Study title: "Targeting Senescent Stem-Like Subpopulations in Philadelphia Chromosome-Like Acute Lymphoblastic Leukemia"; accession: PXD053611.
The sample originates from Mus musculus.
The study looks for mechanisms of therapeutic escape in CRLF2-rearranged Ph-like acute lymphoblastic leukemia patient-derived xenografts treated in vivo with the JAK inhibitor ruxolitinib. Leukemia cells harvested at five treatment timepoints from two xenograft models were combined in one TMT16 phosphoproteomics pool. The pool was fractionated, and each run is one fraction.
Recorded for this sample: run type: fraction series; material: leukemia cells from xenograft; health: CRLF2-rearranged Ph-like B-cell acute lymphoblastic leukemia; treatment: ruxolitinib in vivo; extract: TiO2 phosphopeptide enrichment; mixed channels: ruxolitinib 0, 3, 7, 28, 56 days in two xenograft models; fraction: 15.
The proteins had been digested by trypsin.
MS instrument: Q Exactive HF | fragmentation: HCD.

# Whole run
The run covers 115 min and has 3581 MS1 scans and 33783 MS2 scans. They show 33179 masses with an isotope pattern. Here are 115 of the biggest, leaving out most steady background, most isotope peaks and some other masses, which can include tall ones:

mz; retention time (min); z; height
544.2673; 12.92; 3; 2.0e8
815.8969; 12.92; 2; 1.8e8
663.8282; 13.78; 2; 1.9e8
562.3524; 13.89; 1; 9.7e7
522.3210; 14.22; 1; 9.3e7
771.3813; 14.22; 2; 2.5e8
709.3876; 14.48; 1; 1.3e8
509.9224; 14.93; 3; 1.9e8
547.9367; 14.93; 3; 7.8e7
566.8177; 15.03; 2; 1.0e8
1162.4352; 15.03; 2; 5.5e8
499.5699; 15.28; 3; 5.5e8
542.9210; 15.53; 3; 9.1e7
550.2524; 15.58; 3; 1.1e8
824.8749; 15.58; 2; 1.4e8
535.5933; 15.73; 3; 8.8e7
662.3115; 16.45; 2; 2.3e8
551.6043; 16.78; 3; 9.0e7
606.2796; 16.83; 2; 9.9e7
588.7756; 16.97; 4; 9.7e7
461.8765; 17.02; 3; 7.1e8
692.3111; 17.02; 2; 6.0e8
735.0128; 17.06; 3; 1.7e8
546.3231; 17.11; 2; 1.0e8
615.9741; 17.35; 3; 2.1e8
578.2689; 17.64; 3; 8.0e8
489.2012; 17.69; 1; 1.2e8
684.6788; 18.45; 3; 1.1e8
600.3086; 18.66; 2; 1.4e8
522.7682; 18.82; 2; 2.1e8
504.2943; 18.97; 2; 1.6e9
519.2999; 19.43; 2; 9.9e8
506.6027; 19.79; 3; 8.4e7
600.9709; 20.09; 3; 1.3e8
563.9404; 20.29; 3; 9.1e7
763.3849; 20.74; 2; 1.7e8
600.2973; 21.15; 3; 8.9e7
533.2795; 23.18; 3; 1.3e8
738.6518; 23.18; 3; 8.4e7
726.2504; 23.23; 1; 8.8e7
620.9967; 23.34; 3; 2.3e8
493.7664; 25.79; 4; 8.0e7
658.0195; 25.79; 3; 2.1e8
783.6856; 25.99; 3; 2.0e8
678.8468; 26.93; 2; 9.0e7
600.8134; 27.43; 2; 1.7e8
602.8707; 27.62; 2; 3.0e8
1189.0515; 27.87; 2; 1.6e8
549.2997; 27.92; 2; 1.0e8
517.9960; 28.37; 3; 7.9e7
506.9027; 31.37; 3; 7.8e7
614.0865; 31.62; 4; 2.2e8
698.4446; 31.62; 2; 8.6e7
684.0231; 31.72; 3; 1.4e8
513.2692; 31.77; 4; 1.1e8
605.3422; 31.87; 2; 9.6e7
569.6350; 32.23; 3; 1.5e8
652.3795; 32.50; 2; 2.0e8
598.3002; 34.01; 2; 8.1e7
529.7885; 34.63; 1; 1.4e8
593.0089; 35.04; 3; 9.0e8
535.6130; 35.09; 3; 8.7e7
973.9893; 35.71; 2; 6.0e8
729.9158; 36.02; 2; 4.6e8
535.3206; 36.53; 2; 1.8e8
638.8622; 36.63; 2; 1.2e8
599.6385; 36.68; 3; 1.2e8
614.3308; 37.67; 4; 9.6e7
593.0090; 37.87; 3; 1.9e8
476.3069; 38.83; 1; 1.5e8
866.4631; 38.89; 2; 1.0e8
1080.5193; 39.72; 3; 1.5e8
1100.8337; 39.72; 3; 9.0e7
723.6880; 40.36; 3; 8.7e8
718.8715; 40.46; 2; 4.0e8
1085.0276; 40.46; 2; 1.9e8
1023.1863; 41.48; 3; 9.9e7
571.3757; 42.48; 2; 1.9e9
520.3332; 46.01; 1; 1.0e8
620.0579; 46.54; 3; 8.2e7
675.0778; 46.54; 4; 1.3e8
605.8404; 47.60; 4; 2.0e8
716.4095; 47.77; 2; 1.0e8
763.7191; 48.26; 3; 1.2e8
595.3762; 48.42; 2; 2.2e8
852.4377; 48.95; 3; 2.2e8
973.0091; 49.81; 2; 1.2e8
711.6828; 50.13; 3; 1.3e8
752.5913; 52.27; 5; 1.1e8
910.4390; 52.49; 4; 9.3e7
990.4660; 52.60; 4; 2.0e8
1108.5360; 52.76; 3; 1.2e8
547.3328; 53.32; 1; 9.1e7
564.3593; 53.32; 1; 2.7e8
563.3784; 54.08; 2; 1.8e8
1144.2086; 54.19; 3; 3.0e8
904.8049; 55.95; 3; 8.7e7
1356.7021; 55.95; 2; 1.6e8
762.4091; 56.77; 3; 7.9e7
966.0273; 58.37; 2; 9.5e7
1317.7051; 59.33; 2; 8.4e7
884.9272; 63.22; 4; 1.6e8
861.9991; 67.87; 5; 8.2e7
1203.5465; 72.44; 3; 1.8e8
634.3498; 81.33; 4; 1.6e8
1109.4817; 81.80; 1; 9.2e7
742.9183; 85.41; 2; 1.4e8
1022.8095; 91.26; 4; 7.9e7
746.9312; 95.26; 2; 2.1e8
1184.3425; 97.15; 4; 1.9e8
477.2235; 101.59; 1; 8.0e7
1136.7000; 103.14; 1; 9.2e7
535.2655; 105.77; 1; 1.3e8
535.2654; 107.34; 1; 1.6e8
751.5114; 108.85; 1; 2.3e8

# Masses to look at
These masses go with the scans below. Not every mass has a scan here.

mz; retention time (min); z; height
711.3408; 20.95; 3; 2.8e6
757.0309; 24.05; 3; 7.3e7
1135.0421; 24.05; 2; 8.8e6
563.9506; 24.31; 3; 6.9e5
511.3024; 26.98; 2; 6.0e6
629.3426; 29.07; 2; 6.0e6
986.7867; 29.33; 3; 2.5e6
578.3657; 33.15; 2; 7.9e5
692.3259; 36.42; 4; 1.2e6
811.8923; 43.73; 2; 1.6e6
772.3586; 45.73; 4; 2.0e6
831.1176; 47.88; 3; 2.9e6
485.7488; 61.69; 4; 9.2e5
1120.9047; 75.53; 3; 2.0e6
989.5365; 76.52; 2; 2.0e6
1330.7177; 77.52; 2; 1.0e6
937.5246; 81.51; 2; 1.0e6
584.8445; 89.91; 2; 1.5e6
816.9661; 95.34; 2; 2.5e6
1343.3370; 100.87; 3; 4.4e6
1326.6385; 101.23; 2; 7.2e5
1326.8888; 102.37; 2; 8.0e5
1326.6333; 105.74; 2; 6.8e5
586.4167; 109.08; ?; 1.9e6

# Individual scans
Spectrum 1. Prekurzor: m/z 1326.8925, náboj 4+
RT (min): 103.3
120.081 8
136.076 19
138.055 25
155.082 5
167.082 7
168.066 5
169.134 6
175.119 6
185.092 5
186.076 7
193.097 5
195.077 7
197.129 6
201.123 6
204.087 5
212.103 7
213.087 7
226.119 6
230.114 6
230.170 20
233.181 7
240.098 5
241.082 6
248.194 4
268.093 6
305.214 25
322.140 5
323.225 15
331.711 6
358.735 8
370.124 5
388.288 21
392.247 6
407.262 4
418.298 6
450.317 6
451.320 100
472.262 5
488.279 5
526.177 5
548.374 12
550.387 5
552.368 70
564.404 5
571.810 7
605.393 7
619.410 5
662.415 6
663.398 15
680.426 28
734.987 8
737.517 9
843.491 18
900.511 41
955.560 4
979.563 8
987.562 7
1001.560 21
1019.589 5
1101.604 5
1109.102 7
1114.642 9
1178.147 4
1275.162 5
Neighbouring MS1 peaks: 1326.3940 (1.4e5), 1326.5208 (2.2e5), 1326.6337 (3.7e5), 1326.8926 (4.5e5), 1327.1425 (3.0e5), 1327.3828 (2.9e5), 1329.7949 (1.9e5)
Peak identities: y1 451.320 | y2 552.368 | y5 900.511 | y3 680.426 | whole tag 305.214 | y6 1001.560 | Imm-Y 136.076 | y4 843.491 | y3-NH3 663.398 | y7 1114.642 | b1 737.517 | b5(2+) 734.987 | b9(2+) 987.562 | QT-H2O internal 212.103 | b11(2+) 1109.102 | y3-H2O(2+) 331.711 | QT internal 230.114 | y3-H2O 662.415 | TGY internal 322.140
Match: [TMTpro]-K[TMTpro]K[TMTpro]GELM[Oxidation]ENDQDAMEYS[Phospho]S[Phospho]EEEEVDLQTALTGYQTK[TMTpro] via the M+2 peak, 0.20; [TMTpro]-K[TMTpro]K[TMTpro]GELM[Oxidation]ENDQDAMEYS[Phospho]SEEEEVDLQT[Phospho]ALTGYQTK[TMTpro] via the M+2 peak, 0.15; [TMTpro]-K[TMTpro]K[TMTpro]GELM[Oxidation]ENDQDAMEYSS[Phospho]EEEEVDLQT[Phospho]ALTGYQTK[TMTpro] via the M+2 peak, 0.15; [TMTpro]-K[TMTpro]K[TMTpro]GELM[Oxidation]ENDQDAMEY[Phospho]S[Phospho]SEEEEVDLQTALTGYQTK[TMTpro] via the M+2 peak, 0.15
The fragments leave the site open.

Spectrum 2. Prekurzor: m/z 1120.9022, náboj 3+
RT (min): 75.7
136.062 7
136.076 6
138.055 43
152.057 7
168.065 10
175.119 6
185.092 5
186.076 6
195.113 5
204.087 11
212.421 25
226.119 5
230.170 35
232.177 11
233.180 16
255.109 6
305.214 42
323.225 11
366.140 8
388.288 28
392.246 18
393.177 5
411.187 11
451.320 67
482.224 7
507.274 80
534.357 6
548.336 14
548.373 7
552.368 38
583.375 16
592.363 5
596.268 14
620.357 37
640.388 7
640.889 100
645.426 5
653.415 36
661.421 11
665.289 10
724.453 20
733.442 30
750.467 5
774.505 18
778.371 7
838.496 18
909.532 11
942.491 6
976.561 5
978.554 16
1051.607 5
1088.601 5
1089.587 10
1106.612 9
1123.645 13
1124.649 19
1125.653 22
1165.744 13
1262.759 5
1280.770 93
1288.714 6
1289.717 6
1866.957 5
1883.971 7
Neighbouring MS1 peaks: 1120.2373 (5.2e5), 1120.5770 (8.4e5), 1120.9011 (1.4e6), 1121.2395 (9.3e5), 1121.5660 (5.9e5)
Peak identities: b6(2+) 640.889 | b6 1280.770 | b2 507.274 | y1 451.320 | whole tag 305.214 | y2 552.368 | b3 620.357 | y3 653.415 | b4 733.442 | y4 724.453 | y5 838.496 | DILK[TMTpro] internal 774.505 | b1 392.246 | y7-H3PO4 978.554 | b5(2+) 583.375 | K[TMTpro]D internal 548.336 | PPSEAN internal 596.268 | b5 1165.744 | y6 909.532 | LK[TMTpro]D internal 661.421 | PPSE internal 411.187 | y8-H3PO4 1106.612 | PPSEA internal 482.224 | y2-H2O 534.357 | a3 592.363 | b6-H2O 1262.759 | PP internal 195.113 | PS internal 185.092
Match: [TMTpro]-SDILK[TMTpro]DPPSEANS[Phospho]IQS[Phospho]ANATTK[TMTpro] via the M+1 peak, 0.40; [TMTpro]-SDILK[TMTpro]DPPS[Phospho]EANSIQS[Phospho]ANATTK[TMTpro] via the M+1 peak, 0.40; [TMTpro]-SDILK[TMTpro]DPPSEAN[Deamidated]S[Phospho]IQS[Phospho]ANATTK[TMTpro], 0.20

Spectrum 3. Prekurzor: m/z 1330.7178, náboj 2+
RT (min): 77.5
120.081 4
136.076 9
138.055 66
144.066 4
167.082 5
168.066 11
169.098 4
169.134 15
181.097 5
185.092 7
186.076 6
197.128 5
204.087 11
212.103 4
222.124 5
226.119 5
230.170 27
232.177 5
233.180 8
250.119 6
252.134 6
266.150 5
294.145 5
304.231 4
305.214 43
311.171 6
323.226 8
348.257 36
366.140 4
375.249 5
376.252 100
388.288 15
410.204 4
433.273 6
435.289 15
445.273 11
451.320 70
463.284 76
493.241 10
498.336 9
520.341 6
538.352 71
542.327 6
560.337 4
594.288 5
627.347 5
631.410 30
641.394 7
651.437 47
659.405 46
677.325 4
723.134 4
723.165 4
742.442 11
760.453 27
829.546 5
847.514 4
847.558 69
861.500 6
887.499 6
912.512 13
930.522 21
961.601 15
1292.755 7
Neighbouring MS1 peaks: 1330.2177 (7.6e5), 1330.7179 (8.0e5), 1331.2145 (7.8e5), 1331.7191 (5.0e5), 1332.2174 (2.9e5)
Peak identities: b1 376.252 | b2 463.284 | y2 538.352 | y1 451.320 | y5 847.558 | y3 651.437 | b4 659.405 | whole tag 305.214 | a1 348.257 | a4 631.410 | b5 760.453 | b7-H3PO4 930.522 | PV-CO internal 169.134 | y6 961.601 | a2 435.289 | b2-H2O 445.273 | b5-H2O 742.442 | SP internal 185.092 | b4-H2O 641.394 | y2-H2O 520.341 | b3-H2O 542.327 | NPV internal 311.171 | b6 861.500 | SP-H2O internal 167.082 | PV internal 197.128 | y5-H2O 829.546 | b3 560.337 | NP internal 212.103
Match: [TMTpro]-ASPVTTS[Phospho]PTAATTQNPVLSK[TMTpro] via the M+1 peak, 0.90

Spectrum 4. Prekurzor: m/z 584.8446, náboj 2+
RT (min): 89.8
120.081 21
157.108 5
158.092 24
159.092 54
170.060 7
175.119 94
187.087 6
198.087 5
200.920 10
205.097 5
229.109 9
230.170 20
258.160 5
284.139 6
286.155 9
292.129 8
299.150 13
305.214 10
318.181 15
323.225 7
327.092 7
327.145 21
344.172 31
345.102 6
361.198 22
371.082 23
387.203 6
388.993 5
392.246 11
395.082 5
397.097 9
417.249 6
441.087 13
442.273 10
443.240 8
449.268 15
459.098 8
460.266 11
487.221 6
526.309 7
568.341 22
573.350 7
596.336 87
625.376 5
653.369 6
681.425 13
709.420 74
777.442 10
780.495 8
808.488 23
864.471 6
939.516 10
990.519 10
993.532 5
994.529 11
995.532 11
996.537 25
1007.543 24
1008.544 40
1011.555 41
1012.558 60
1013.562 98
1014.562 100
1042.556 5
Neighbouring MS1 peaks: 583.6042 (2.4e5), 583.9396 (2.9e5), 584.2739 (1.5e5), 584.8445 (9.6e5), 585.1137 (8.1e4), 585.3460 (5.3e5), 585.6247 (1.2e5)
Peak identities: y1 175.119 | b3 596.336 | b4 709.420 | Imm-W 159.092 | y2-NH3 344.172 | y1-NH3 158.092 | b5 808.488 | a3 568.341 | y2 361.198 | Imm-F 120.081 | GFL internal 318.181 | b2 449.268 | a4 681.425 | b1 392.246 | y3 460.266 | whole tag 305.214 | y6 777.442 | VW internal 286.155 | a5 780.495 | y3-NH3 443.240 | y4 573.350 | GFLV internal 417.249 | GF internal 205.097 | VW-CO internal 258.160 | y1-H2O 157.108
Match: [TMTpro]-SGFLVWR, 0.99

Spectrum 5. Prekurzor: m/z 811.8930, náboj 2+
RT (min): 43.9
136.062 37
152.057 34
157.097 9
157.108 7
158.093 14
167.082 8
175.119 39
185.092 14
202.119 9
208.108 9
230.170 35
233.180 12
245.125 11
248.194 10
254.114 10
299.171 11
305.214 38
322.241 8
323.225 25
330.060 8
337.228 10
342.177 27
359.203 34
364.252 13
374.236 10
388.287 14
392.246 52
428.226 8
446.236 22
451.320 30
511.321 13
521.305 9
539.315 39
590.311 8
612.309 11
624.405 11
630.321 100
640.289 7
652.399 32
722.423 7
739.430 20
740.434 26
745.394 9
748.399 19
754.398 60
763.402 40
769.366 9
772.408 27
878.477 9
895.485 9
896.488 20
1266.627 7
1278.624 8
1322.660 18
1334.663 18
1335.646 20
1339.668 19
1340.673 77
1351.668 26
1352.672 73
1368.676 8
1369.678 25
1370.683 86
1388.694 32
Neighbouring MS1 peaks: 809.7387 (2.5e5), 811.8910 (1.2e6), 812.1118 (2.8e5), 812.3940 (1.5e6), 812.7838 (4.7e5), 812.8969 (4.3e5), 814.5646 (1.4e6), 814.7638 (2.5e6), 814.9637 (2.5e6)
Peak identities: y6 630.321 | b1 392.246 | b2 539.315 | y1 175.119 | whole tag 305.214 | y3 359.203 | b3 652.399 | y3-NH3 342.177 | y4 446.236 | b4 739.430 | y1-NH3 158.093 | a1 364.252 | a2 511.321 | y2-NH3 245.125 | y6-H2O 612.309 | a3 624.405 | b6-H3PO4 895.485 | b2-H2O 521.305 | y4-H2O 428.226 | y1-H2O 157.108
Match: [TMTpro]-SFISSS[Phospho]PSSPSR, 0.75; [TMTpro]-SFISS[Phospho]SPSSPSR, 0.20
The fragments leave the site open.

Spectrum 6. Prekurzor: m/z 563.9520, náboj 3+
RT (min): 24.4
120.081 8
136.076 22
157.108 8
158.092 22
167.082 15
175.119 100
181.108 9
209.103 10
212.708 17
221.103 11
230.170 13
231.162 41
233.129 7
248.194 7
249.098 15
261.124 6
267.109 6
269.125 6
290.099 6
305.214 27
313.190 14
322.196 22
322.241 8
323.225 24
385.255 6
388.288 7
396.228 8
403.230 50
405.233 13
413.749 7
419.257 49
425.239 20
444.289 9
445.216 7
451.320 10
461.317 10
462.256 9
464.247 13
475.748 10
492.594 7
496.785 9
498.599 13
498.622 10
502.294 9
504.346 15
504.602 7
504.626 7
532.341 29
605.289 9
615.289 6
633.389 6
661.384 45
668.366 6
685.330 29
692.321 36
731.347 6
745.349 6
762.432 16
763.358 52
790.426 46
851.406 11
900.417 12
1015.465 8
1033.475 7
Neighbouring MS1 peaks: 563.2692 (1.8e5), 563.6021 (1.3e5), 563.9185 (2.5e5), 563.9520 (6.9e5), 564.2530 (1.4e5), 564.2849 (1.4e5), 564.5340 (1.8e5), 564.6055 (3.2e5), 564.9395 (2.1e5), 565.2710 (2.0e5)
Peak identities: y1 175.119 | y7 763.358 | y3 403.230 | b1 419.257 | b4 790.426 | b3 661.384 | y6 692.321 | b10-NH3(2+) 685.330 | b2 532.341 | whole tag 305.214 | y1-NH3 158.092 | a4 762.432 | a2 504.346 | EH-H2O internal 249.098 | b5(2+) 464.247 | y8 900.417 | HA internal 209.103 | y5 605.289 | HA-CO internal 181.108 | y1-H2O 157.108 | y7-H2O 745.349 | a3 633.389 | SSD internal 290.099 | EH internal 267.109
Match: [TMTpro]-NIEEHASSDVER, 0.99

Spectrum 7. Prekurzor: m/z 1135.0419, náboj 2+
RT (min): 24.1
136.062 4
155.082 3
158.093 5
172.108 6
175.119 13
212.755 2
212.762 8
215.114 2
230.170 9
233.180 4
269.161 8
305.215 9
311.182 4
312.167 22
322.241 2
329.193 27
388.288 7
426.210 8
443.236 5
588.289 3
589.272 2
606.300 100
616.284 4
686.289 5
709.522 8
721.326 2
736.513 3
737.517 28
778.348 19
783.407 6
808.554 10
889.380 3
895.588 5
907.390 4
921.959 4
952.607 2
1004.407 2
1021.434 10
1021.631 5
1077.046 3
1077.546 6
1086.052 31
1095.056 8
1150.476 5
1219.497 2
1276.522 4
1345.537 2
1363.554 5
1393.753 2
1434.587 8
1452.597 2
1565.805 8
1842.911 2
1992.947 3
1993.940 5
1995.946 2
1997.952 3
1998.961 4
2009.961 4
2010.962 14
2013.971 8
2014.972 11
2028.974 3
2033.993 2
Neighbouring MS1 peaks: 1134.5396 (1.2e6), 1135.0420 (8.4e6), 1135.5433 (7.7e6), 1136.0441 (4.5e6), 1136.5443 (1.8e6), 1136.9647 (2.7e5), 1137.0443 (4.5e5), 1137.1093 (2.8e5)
Peak identities: y5 606.300 | precursor-H3PO4(2+) 1086.052 | b1 737.517 | y3 329.193 | y3-NH3 312.167 | y7 778.348 | y1 175.119 | y9 1021.434 | b2 808.554 | whole tag 305.215 | y14-H3PO4 1434.587 | y4-NH3 426.210 | b10-H3PO4 1565.805 | a1 709.522 | b10-H3PO4(2+) 783.407 | y4 443.236 | y10 1150.476 | y13-H3PO4 1363.554 | b3 895.588 | b5-H3PO4 1021.631 | y1-NH3 158.093 | b12-H3PO4(2+) 921.959 | y12-H3PO4 1276.522 | y3-H2O 311.182 | y8 907.390 | PG internal 155.082 | y8-H2O 889.380 | y9-NH3 1004.407 | y11-H3PO4 1219.497 | b4 952.607 | b12-H3PO4 1842.911 | y6 721.326 | y2-NH3 215.114 | b8-H3PO4 1393.753 | y5-NH3 589.272
Match: [TMTpro]-K[TMTpro]ASGS[Phospho]ENEGDYNPGR, 0.99

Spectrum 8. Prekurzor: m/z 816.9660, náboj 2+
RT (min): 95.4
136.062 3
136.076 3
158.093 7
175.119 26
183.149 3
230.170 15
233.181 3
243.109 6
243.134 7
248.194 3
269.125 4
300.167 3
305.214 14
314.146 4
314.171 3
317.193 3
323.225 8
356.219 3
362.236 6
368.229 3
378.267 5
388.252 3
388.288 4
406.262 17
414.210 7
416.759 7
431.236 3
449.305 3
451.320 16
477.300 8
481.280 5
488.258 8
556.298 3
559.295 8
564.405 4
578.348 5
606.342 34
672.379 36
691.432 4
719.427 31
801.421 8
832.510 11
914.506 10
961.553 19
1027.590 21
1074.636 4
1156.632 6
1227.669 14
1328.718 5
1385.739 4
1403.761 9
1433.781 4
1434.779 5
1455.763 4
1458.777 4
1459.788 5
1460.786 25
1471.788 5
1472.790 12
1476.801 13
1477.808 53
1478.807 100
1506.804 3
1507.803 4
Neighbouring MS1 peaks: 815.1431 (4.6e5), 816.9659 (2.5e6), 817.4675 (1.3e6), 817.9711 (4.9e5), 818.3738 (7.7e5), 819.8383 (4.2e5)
Peak identities: y7 672.379 | b3 606.342 | b4 719.427 | y1 175.119 | y10 1027.590 | b6 961.553 | b1 406.262 | y12 1227.669 | whole tag 305.214 | b5 832.510 | y9 914.506 | y8 801.421 | y6 559.295 | y5 488.258 | b2 477.300 | y1-NH3 158.093 | y4-NH3 414.210 | EI internal 243.134 | AGN internal 243.109 | y11 1156.632 | a3 578.348 | a1 378.267 | AGNA internal 314.146 | b7 1074.636 | a4 691.432 | y3-NH3 300.167 | EIL internal 356.219 | y4 431.236 | AEI internal 314.171 | y3 317.193 | a2 449.305
Match: [TMTpro]-TAEILELAGNAAR, 0.99

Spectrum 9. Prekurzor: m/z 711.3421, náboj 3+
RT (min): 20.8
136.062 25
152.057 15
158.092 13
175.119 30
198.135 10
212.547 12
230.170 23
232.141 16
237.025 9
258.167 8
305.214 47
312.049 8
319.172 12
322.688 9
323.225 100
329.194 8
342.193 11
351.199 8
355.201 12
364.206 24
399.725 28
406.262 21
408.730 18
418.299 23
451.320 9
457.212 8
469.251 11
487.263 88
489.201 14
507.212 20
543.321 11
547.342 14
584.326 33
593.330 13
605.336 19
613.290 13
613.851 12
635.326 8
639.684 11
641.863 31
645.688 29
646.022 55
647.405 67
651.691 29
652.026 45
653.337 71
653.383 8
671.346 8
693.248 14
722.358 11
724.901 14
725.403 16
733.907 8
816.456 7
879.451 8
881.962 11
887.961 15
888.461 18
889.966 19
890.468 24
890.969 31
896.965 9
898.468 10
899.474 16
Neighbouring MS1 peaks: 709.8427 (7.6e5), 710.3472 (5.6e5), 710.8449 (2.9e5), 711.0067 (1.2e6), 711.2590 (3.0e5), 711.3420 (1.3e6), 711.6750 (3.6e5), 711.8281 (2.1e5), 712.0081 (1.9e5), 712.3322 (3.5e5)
Peak identities: whole tag 305.214 | y1 175.119 | y7-H2O(2+) 399.725 | y6-H2O(2+) 364.206 | y7(2+) 408.730 | y2 232.141 | y1-NH3 158.092 | y3 319.172 | y7 816.456
Match: [TMTpro]-GQNAS[Phospho]GGNTGSARNRSGR via the M+1 peak, 0.30; [TMTpro]-GQNASGGNTGS[Phospho]ARNRSGR via the M+1 peak, 0.05
The fragments leave the site open.

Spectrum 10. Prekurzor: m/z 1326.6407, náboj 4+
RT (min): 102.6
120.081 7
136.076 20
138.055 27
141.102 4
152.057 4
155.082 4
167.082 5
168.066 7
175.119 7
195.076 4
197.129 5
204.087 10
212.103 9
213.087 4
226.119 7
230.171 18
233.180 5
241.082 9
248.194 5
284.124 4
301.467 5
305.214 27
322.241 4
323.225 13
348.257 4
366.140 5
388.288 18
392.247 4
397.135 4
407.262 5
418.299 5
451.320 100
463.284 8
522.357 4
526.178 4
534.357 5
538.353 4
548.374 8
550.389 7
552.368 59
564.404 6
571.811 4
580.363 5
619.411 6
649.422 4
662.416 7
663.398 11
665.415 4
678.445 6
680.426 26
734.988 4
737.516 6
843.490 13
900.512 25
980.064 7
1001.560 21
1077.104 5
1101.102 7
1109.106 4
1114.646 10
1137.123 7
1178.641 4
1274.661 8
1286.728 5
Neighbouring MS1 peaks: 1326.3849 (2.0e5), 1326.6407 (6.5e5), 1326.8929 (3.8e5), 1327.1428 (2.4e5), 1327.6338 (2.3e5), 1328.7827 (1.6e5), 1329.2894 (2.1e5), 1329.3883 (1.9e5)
Peak identities: y1 451.320 | y2 552.368 | whole tag 305.214 | y3 680.426 | y5 900.512 | y6 1001.560 | Imm-Y 136.076 | y4 843.490 | y3-NH3 663.398 | y7 1114.646 | b14(2+) 1274.661 | y3-H2O 662.416 | b11(2+) 1101.102 | b4(2+) 678.445 | b1 737.516 | y2-H2O 534.357 | y9 1286.728 | b5(2+) 734.988
Match: [TMTpro]-K[TMTpro]K[TMTpro]GELMENDQDAM[Oxidation]EYS[Phospho]S[Phospho]EEEEVDLQTALTGYQTK[TMTpro] via the M+1 peak, 0.35; [TMTpro]-K[TMTpro]K[TMTpro]GELM[Oxidation]ENDQDAMEY[Phospho]S[Phospho]SEEEEVDLQTALTGYQTK[TMTpro] via the M+1 peak, 0.15; [TMTpro]-K[TMTpro]K[TMTpro]GELMENDQDAM[Oxidation]EY[Phospho]SS[Phospho]EEEEVDLQTALTGYQTK[TMTpro] via the M+1 peak, 0.15; [TMTpro]-K[TMTpro]K[TMTpro]GELMENDQDAM[Oxidation]EY[Phospho]S[Phospho]SEEEEVDLQTALTGYQTK[TMTpro] via the M+1 peak, 0.15
The fragments leave the site open.

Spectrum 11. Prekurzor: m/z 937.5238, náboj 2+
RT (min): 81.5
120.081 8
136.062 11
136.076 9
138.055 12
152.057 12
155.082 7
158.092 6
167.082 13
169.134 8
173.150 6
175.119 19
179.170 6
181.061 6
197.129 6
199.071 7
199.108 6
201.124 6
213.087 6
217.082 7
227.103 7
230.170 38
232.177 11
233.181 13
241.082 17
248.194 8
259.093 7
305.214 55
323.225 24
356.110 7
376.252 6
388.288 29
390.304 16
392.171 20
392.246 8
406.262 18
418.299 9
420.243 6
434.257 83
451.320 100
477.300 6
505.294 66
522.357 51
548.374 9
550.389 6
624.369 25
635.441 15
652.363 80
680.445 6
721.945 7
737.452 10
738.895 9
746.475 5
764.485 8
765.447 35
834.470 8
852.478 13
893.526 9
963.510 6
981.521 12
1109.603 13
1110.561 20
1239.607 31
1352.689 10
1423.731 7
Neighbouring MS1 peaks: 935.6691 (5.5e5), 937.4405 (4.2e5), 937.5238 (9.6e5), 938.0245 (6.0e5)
Peak identities: y1 451.320 | b1 434.257 | b3 652.363 | b2 505.294 | whole tag 305.214 | y2 522.357 | b4 765.447 | b8 1239.607 | a3 624.369 | b7 1110.561 | a1 406.262 | EE-H2O internal 241.082 | y3 635.441 | b5 852.478 | y7 1109.603 | b6 981.521 | b9 1352.689 | a4 737.452 | y5 893.526 | y4 764.485 | b5-H2O 834.470 | Imm-F 120.081 | EE internal 259.093 | SE internal 217.082 | b10 1423.731 | SE-H2O internal 199.071 | IS internal 201.124 | b6-H2O 963.510 | a2 477.300 | y4-H2O 746.475
Match: [TMTpro]-EAFISEEEIAK[TMTpro], 0.99

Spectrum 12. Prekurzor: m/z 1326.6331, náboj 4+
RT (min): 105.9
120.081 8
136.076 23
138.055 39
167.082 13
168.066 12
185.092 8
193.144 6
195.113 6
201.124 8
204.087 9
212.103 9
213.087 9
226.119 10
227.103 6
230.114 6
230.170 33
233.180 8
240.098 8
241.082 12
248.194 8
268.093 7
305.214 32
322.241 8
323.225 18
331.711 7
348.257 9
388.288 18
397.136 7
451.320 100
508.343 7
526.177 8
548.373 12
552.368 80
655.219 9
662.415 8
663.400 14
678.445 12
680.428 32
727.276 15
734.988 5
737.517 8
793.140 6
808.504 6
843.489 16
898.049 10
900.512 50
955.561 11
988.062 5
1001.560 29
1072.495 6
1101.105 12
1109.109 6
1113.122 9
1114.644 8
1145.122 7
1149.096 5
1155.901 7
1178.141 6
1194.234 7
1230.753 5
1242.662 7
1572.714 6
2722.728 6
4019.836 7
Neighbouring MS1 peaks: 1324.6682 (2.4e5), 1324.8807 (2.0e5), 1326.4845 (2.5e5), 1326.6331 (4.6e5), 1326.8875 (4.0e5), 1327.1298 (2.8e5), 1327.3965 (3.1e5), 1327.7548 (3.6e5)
Peak identities: y1 451.320 | y2 552.368 | y5 900.512 | whole tag 305.214 | y3 680.428 | y6 1001.560 | Imm-Y 136.076 | y4 843.489 | y3-NH3 663.400 | b4(2+) 678.445 | QT-H2O internal 212.103 | y7 1114.644 | y3-H2O 662.415 | b1 737.517 | b26-H3PO4 4019.836 | y3-H2O(2+) 331.711 | b6(2+) 808.504 | b11(2+) 1109.109 | QT internal 230.114 | b5(2+) 734.988
Match: [TMTpro]-K[TMTpro]K[TMTpro]GELM[Oxidation]ENDQDAMEYS[Phospho]S[Phospho]EEEEVDLQTALTGYQTK[TMTpro] via the M+1 peak, 0.20; [TMTpro]-K[TMTpro]K[TMTpro]GELM[Oxidation]ENDQDAMEYS[Phospho]SEEEEVDLQT[Phospho]ALTGYQTK[TMTpro] via the M+1 peak, 0.15; [TMTpro]-K[TMTpro]K[TMTpro]GELM[Oxidation]ENDQDAMEYSS[Phospho]EEEEVDLQT[Phospho]ALTGYQTK[TMTpro] via the M+1 peak, 0.15; [TMTpro]-K[TMTpro]K[TMTpro]GELM[Oxidation]ENDQDAMEY[Phospho]S[Phospho]SEEEEVDLQTALTGYQTK[TMTpro] via the M+1 peak, 0.10
The fragments leave the site open.

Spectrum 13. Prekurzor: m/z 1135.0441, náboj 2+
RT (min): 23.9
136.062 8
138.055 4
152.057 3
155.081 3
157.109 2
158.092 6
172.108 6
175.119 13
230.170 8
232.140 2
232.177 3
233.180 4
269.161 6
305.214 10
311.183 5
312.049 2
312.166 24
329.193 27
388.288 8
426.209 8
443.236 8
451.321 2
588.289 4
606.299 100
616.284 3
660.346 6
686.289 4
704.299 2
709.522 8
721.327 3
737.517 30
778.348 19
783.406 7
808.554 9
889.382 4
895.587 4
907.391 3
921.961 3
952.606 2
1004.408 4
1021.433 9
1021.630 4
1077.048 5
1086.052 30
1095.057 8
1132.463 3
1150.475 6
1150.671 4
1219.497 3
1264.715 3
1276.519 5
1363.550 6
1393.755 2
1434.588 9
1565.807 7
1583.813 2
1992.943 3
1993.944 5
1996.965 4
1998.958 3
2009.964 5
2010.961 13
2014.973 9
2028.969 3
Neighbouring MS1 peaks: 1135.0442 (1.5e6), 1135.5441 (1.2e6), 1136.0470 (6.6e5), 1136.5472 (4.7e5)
The same precursor as scan 7 and at about the same time. Recurring here: scan 7's y3, y4, y5, y6, y7, y8, y9 and y10.
Peak identities: y5 606.299 | precursor-H3PO4(2+) 1086.052 | b1 737.517 | y3 329.193 | y3-NH3 312.166 | y7 778.348 | y1 175.119 | whole tag 305.214 | b2 808.554 | y9 1021.433 | y14-H3PO4 1434.588 | y4-NH3 426.209 | a1 709.522 | y4 443.236 | b10-H3PO4 1565.807 | b10-H3PO4(2+) 783.406 | y13-H3PO4 1363.550 | y10 1150.475 | y1-NH3 158.092 | y12-H3PO4 1276.519 | y3-H2O 311.183 | b5-H3PO4 1021.630 | y9-NH3 1004.408 | b3 895.587 | y8-H2O 889.382 | b6-H3PO4 1150.671 | y8 907.391 | PG internal 155.081 | y6 721.327 | y10-H2O 1132.463 | b12-H3PO4(2+) 921.961 | y11-H3PO4 1219.497 | b7-H3PO4 1264.715 | y1-H2O 157.109 | b4 952.606 | y6-NH3 704.299 | y2 232.140 | b8-H3PO4 1393.755
Match: [TMTpro]-K[TMTpro]ASGS[Phospho]ENEGDYNPGR, 0.99

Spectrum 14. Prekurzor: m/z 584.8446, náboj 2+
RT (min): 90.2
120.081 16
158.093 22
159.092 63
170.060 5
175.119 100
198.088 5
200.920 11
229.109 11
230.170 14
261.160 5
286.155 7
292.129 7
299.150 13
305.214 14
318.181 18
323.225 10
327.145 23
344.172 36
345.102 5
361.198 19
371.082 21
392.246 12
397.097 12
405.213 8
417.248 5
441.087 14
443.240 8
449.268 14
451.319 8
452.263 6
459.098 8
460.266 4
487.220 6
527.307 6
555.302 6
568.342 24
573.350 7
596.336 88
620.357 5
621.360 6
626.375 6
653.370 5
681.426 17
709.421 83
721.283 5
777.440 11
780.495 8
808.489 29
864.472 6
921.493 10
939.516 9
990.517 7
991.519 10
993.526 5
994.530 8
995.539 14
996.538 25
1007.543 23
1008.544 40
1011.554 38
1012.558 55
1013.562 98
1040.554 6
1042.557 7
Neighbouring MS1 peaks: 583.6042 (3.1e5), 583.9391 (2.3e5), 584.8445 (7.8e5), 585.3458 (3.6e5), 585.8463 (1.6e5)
The same precursor as scan 4 and at about the same time. Shared peaks include scan 4's b3, b4, b5, y1, y2, y3, y4 and y6.
Peak identities: y1 175.119 | b3 596.336 | b4 709.421 | Imm-W 159.092 | y2-NH3 344.172 | b5 808.489 | a3 568.342 | y1-NH3 158.093 | y2 361.198 | GFL internal 318.181 | a4 681.426 | Imm-F 120.081 | whole tag 305.214 | b2 449.268 | b1 392.246 | y6 777.440 | a5 780.495 | y3-NH3 443.240 | VW internal 286.155 | y4 573.350 | FL internal 261.160 | GFLV internal 417.248 | y3 460.266
Match: [TMTpro]-SGFLVWR, 0.99

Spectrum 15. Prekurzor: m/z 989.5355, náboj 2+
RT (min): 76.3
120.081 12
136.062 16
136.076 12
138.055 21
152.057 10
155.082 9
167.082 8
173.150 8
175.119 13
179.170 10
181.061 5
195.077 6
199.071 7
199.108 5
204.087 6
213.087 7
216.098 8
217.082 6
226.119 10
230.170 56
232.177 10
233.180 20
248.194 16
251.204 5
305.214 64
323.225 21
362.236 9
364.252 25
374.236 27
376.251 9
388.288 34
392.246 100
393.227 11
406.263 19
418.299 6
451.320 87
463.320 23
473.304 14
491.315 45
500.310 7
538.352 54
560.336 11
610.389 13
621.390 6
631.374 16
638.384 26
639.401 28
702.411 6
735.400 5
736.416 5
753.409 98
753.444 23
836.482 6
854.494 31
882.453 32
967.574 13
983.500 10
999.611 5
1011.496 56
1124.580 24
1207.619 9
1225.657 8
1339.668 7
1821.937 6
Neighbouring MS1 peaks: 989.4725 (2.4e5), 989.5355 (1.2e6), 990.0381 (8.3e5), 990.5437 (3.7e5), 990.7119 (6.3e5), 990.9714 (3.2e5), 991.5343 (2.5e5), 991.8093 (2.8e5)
Peak identities: b1 392.246 | b4 753.409 | y1 451.320 | whole tag 305.214 | b6 1011.496 | y2 538.352 | b2 491.315 | b5 882.453 | y5 854.494 | y3 639.401 | b3 638.384 | a1 364.252 | b7 1124.580 | a2 463.320 | y4 753.444 | b2-H2O 473.304 | a3 610.389 | y6 967.574 | Imm-F 120.081 | a6 983.500 | b8-H2O 1207.619 | y8 1225.657 | TN internal 216.098 | b9 1339.668 | y3-H2O 621.390 | y5-H2O 836.482 | y4-NH3 736.416 | b4-H2O 735.400
Match: [TMTpro]-SVFDEELTNTSK[TMTpro], 0.99

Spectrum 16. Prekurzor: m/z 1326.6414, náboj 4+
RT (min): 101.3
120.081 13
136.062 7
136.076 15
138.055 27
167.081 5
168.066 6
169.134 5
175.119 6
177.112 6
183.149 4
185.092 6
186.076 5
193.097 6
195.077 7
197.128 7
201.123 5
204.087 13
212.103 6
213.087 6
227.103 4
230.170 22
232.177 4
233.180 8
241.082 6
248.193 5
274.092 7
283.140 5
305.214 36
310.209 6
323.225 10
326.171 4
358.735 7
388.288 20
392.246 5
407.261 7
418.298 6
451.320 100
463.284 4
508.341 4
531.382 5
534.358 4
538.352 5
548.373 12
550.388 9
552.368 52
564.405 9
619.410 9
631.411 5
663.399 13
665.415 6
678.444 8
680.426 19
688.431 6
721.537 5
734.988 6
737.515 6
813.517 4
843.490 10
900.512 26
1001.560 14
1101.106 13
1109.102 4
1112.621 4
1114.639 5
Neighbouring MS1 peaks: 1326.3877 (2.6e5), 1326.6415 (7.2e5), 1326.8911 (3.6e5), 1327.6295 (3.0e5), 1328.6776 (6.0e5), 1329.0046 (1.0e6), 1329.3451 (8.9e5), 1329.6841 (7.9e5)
Peak identities: y1 451.320 | y2 552.368 | whole tag 305.214 | y5 900.512 | y3 680.426 | Imm-Y 136.076 | y6 1001.560 | y3-NH3 663.399 | b11(2+) 1101.106 | y4 843.490 | b4(2+) 678.444 | b1 737.515 | b5(2+) 734.988 | y7 1114.639 | y2-H2O 534.358
Match: [TMTpro]-K[TMTpro]K[TMTpro]GELMENDQDAM[Oxidation]EYS[Phospho]S[Phospho]EEEEVDLQTALTGYQTK[TMTpro] via the M+1 peak, 0.20; [TMTpro]-K[TMTpro]K[TMTpro]GELMENDQDAM[Oxidation]EYS[Phospho]SEEEEVDLQT[Phospho]ALTGYQTK[TMTpro] via the M+1 peak, 0.15; [TMTpro]-K[TMTpro]K[TMTpro]GELMENDQDAM[Oxidation]EYSS[Phospho]EEEEVDLQT[Phospho]ALTGYQTK[TMTpro] via the M+1 peak, 0.15; [TMTpro]-K[TMTpro]K[TMTpro]GELMENDQDAM[Oxidation]EY[Phospho]SS[Phospho]EEEEVDLQTALTGYQTK[TMTpro] via the M+1 peak, 0.10
The fragments leave the site open.

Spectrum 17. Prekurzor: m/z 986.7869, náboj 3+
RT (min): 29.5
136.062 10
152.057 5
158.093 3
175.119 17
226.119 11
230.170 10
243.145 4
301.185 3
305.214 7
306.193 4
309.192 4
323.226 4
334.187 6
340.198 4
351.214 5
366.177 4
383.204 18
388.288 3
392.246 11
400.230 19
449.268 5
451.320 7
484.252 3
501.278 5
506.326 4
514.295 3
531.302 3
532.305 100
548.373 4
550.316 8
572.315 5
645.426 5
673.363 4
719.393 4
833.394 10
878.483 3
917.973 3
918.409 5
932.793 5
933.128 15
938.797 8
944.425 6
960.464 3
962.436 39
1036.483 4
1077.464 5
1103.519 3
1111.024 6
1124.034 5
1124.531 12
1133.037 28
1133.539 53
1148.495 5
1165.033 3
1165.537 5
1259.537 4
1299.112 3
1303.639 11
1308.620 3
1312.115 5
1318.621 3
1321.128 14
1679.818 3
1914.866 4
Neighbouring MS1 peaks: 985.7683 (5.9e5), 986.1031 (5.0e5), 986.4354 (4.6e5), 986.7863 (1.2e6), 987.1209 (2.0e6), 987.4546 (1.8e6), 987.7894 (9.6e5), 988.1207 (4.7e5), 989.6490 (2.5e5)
Peak identities: b3-H3PO4 532.305 | y21-CH4SO(2+) iso1 1133.539 | y8 962.436 | y21-CH4SO(2+) 1133.037 | y3 400.230 | y3-NH3 383.204 | y1 175.119 | PQ internal 226.119 | b1 392.246 | b10-NH3 1303.639 | y7 833.394 | whole tag 305.214 | y8-H2O 944.425 | y5 572.315 | PPR internal 351.214 | b2 449.268 | y10 1148.495 | y21(2+) iso1 1165.537 | y4 501.278 | y9 1077.464 | y18-CH4SO 1914.866 | y6 673.363 | y11-NH3 1259.537 | b12-H3PO4(2+) 719.393 | y4-NH3 484.252 | y1-NH3 158.093 | y21(2+) 1165.033
Match: [TMTpro]-SGT[Phospho]PPRPGSVTNM[Oxidation]QADEC[Carbamidomethyl]TATPQR, 0.50; [TMTpro]-SGTPPRPGS[Phospho]VTNM[Oxidation]QADEC[Carbamidomethyl]TATPQR, 0.35; [TMTpro]-SGTPPRPGSVT[Phospho]NM[Oxidation]QADEC[Carbamidomethyl]TATPQR, 0.15
The fragments leave the site open.

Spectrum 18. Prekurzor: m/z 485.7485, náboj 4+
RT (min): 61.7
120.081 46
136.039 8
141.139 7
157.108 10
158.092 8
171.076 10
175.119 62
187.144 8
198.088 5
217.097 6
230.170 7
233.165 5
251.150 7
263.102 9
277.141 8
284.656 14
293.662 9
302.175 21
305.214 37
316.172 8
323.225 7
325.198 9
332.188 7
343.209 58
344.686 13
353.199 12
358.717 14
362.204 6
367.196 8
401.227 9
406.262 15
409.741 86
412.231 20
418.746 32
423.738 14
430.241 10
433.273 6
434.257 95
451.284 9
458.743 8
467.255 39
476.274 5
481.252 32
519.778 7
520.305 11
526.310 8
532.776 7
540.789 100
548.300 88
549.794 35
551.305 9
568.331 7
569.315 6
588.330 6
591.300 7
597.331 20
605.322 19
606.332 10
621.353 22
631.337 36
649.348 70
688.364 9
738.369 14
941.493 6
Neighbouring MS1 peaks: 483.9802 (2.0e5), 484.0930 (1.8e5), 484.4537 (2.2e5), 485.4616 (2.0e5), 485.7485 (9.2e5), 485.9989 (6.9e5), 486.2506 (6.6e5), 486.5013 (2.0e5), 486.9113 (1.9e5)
Peak identities: y9-H3PO4(2+) 540.789 | b1 434.257 | b2 548.300 | y7-H3PO4(2+) 409.741 | b3 649.348 | y1 175.119 | y3 343.209 | Imm-F 120.081 | y8-H3PO4(2+) 467.255 | whole tag 305.214 | b3-H2O 631.337 | a3 621.353 | y10-H3PO4(2+) 597.331 | y4-H3PO4 412.231 | a1 406.262 | y6-H3PO4(2+) 353.199 | a2 520.305 | y1-H2O 157.108 | FD internal 263.102 | y3-H2O 325.198 | y1-NH3 158.092 | y5-H3PO4 568.331 | IH internal 251.150
Match: [TMTpro]-ENTLFDIHRS[Phospho]PAR, 0.99

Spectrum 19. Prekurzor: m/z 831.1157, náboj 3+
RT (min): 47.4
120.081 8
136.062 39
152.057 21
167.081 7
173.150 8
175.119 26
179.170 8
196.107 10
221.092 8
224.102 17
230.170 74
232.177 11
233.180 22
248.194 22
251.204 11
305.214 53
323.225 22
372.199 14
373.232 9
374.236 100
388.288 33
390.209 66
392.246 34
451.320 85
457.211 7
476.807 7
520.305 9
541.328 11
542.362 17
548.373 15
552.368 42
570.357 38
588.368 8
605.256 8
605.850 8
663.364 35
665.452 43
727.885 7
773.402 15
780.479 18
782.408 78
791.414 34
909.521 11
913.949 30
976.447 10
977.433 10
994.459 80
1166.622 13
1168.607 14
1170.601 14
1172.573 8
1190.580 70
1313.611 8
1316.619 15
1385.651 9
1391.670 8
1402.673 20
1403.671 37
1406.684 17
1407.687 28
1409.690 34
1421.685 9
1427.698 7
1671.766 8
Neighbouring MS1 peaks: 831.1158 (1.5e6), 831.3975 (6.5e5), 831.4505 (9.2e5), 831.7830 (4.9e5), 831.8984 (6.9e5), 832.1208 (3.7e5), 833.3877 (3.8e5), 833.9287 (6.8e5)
Peak identities: y1 451.320 | whole tag 305.214 | y3 665.452 | y2 552.368 | b6(2+) 663.364 | b1 392.246 | b10(2+) 913.949 | y4 780.479 | y7 1166.622 | b4(2+) 541.328 | y5 909.521 | b2 520.305 | b5(2+) 605.850 | b7(2+) 727.885 | b3(2+) 476.807
Match: [TMTpro]-SQK[TMTpro]EEDEQEDLTK[TMTpro], 0.99

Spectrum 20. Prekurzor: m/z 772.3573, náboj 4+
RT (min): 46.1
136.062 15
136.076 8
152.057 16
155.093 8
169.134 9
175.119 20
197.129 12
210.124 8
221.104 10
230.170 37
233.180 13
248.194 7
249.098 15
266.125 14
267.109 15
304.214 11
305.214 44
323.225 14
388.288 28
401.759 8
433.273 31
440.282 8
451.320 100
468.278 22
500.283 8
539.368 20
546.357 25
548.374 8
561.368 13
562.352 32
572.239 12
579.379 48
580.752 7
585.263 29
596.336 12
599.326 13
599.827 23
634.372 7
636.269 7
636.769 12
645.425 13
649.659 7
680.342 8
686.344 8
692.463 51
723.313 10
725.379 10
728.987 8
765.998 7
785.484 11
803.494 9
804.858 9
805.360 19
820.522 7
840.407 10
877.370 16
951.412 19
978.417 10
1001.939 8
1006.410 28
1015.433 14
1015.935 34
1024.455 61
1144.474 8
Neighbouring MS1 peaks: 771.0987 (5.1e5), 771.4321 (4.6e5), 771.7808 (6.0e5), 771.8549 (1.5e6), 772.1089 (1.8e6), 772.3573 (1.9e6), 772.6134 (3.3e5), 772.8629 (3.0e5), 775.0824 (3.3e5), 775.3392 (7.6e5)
Peak identities: y1 451.320 | b6-H3PO4 1024.455 | y3 692.463 | y2 579.379 | whole tag 305.214 | b14-H3PO4(2+) iso1 1015.935 | y2-NH3 562.352 | PERSD internal 585.263 | y7-NH3(2+) 599.827 | b1 468.278 | b11-H3PO4(2+) iso1 805.360 | b14-H3PO4(2+) 1015.433 | y2-H2O 561.368 | y7-H2O(2+) 599.326 | b2 596.336 | b4 840.407 | b3 725.379 | y4-NH3 803.494 | b11-H3PO4(2+) 804.858 | a1 440.282 | Imm-Y 136.076 | y4 820.522
Match: [TMTpro]-YQEDS[Phospho]DPERSDYEEHQLQK[TMTpro] via the M+2 peak, 0.85; [TMTpro]-YQEDSDPERS[Phospho]DYEEHQLQK[TMTpro] via the M+2 peak, 0.10
The fragments leave the site open.

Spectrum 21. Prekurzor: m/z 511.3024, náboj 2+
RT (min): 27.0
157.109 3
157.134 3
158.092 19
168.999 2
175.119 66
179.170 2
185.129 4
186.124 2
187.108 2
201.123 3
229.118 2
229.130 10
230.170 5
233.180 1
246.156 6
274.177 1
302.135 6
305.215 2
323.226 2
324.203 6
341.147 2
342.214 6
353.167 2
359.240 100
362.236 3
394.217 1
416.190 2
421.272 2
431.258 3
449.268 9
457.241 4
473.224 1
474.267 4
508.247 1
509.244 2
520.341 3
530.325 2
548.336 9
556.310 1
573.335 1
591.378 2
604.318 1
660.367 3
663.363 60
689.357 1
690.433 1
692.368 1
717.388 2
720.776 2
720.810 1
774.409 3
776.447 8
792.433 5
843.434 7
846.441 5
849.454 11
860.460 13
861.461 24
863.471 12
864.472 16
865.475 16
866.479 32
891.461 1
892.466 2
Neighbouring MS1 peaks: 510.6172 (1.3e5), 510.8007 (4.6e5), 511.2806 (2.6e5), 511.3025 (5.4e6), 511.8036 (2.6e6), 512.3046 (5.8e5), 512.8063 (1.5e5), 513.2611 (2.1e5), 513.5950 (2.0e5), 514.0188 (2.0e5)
Peak identities: y3 359.240 | y1 175.119 | b4 663.363 | y1-NH3 158.092 | y2-NH3 229.130 | b2 449.268 | b3 548.336 | b5 776.447 | y3-NH3 342.214 | y2 246.156 | SVD internal 302.135 | y4-NH3 457.241 | y4 474.267 | LA internal 185.129 | LA-CO internal 157.134 | b1 362.236 | y1-H2O 157.109 | a3 520.341 | y6 660.367 | DL-CO internal 201.123 | b2-H2O 431.258 | SV internal 187.108 | whole tag 305.215 | DL internal 229.118 | a2 421.272 | b3-H2O 530.325 | y5-NH3 556.310 | y5 573.335
Match: [TMTpro]-GSVDLAR, 0.99

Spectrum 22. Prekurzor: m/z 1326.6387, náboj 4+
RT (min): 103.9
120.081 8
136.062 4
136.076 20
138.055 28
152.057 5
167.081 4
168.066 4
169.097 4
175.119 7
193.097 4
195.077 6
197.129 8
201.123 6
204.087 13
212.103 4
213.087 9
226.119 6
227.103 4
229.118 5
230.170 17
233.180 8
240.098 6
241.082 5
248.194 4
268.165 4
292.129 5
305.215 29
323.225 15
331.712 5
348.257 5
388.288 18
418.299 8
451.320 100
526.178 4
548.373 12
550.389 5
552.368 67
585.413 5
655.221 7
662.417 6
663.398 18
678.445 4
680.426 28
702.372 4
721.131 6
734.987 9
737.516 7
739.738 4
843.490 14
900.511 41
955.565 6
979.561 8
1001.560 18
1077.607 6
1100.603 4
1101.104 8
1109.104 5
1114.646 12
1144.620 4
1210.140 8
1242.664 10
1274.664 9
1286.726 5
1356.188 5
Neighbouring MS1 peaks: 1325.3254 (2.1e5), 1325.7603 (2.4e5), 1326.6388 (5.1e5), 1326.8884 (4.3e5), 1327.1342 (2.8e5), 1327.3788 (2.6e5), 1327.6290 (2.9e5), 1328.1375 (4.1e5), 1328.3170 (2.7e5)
Peak identities: y1 451.320 | y2 552.368 | y5 900.511 | whole tag 305.215 | y3 680.426 | Imm-Y 136.076 | y3-NH3 663.398 | y6 1001.560 | y4 843.490 | y7 1114.646 | b5(2+) 734.987 | b14(2+) 1274.664 | b11(2+) 1101.104 | b13(2+) 1210.140 | b9(2+) 979.561 | b1 737.516 | EV-CO internal 201.123 | y3-H2O 662.417 | b2(2+) 585.413 | y9 1286.726 | b15(2+) 1356.188 | y3-H2O(2+) 331.712 | YQ internal 292.129 | EV internal 229.118 | b4(2+) 678.445
Match: [TMTpro]-K[TMTpro]K[TMTpro]GELMENDQDAM[Oxidation]EYS[Phospho]S[Phospho]EEEEVDLQTALTGYQTK[TMTpro] via the M+1 peak, 0.40; [TMTpro]-K[TMTpro]K[TMTpro]GELM[Oxidation]ENDQDAMEYS[Phospho]S[Phospho]EEEEVDLQTALTGYQTK[TMTpro] via the M+1 peak, 0.40; [TMTpro]-K[TMTpro]K[TMTpro]GELMENDQDAM[Oxidation]EY[Phospho]SS[Phospho]EEEEVDLQTALTGYQTK[TMTpro] via the M+1 peak, 0.05; [TMTpro]-K[TMTpro]K[TMTpro]GELMENDQDAM[Oxidation]EY[Phospho]S[Phospho]SEEEEVDLQTALTGYQTK[TMTpro] via the M+1 peak, 0.05
The fragments leave the site open.

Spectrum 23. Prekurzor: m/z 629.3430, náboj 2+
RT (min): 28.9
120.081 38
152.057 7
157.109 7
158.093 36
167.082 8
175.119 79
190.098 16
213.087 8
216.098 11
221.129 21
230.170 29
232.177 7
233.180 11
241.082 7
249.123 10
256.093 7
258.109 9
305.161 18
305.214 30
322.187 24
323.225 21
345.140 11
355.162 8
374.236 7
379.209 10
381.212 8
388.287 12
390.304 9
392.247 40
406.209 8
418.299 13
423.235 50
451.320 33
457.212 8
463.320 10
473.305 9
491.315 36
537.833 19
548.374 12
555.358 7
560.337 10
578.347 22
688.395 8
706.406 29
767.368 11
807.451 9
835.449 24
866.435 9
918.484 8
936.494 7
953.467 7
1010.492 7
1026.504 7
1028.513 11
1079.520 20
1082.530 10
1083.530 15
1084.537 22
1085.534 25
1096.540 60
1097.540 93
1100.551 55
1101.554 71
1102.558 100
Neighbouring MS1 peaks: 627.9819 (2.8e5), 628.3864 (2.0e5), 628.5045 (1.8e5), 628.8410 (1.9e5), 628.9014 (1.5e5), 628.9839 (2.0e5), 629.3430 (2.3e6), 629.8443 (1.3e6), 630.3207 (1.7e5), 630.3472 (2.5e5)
Peak identities: y1 175.119 | y3 423.235 | b1 392.247 | Imm-F 120.081 | b2 491.315 | y1-NH3 158.093 | whole tag 305.214 | b4 706.406 | b5 835.449 | y2 322.187 | b3 578.347 | y2-NH3 305.161 | y6 767.368 | SQE internal 345.140 | b3-H2O 560.337 | a2 463.320 | b2-H2O 473.305 | a5 807.451 | y7 866.435 | b4-H2O 688.395 | b6-H2O 918.484 | y3-NH3 406.209 | b6 936.494 | y1-H2O 157.109
Match: [TMTpro]-SVSQETFR, 0.99

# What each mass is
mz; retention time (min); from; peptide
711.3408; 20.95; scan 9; [TMTpro]-GQNAS[Phospho]GGNTGSARNRSGR via the M+1 peak (only a guess)
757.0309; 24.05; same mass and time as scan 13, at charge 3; [TMTpro]-K[TMTpro]ASGS[Phospho]ENEGDYNPGR
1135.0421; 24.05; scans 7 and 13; [TMTpro]-K[TMTpro]ASGS[Phospho]ENEGDYNPGR
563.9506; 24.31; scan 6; [TMTpro]-NIEEHASSDVER
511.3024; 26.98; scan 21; [TMTpro]-GSVDLAR
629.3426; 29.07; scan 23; [TMTpro]-SVSQETFR
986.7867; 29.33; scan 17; [TMTpro]-SGT[Phospho]PPRPGSVTNM[Oxidation]QADEC[Carbamidomethyl]TATPQR (site uncertain)
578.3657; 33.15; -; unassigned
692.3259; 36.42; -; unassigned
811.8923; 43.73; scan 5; [TMTpro]-SFISSS[Phospho]PSSPSR (site uncertain)
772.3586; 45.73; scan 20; [TMTpro]-YQEDS[Phospho]DPERSDYEEHQLQK[TMTpro] via the M+2 peak (site uncertain)
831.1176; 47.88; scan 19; [TMTpro]-SQK[TMTpro]EEDEQEDLTK[TMTpro]
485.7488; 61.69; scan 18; [TMTpro]-ENTLFDIHRS[Phospho]PAR
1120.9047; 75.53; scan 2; [TMTpro]-SDILK[TMTpro]DPPSEANS[Phospho]IQS[Phospho]ANATTK[TMTpro] via the M+1 peak (modification uncertain)
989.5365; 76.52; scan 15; [TMTpro]-SVFDEELTNTSK[TMTpro]
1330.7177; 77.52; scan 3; [TMTpro]-ASPVTTS[Phospho]PTAATTQNPVLSK[TMTpro] via the M+1 peak
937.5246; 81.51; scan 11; [TMTpro]-EAFISEEEIAK[TMTpro]
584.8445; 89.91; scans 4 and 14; [TMTpro]-SGFLVWR
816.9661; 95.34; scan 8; [TMTpro]-TAEILELAGNAAR
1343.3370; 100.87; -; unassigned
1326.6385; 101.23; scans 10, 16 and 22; [TMTpro]-K[TMTpro]K[TMTpro]GELMENDQDAM[Oxidation]EYS[Phospho]S[Phospho]EEEEVDLQTALTGYQTK[TMTpro] via the M+1 peak (site uncertain)
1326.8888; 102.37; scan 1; [TMTpro]-K[TMTpro]K[TMTpro]GELM[Oxidation]ENDQDAMEYS[Phospho]S[Phospho]EEEEVDLQTALTGYQTK[TMTpro] via the M+2 peak (only a guess)
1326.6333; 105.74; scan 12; [TMTpro]-K[TMTpro]K[TMTpro]GELM[Oxidation]ENDQDAMEYS[Phospho]S[Phospho]EEEEVDLQTALTGYQTK[TMTpro] via the M+1 peak (only a guess)
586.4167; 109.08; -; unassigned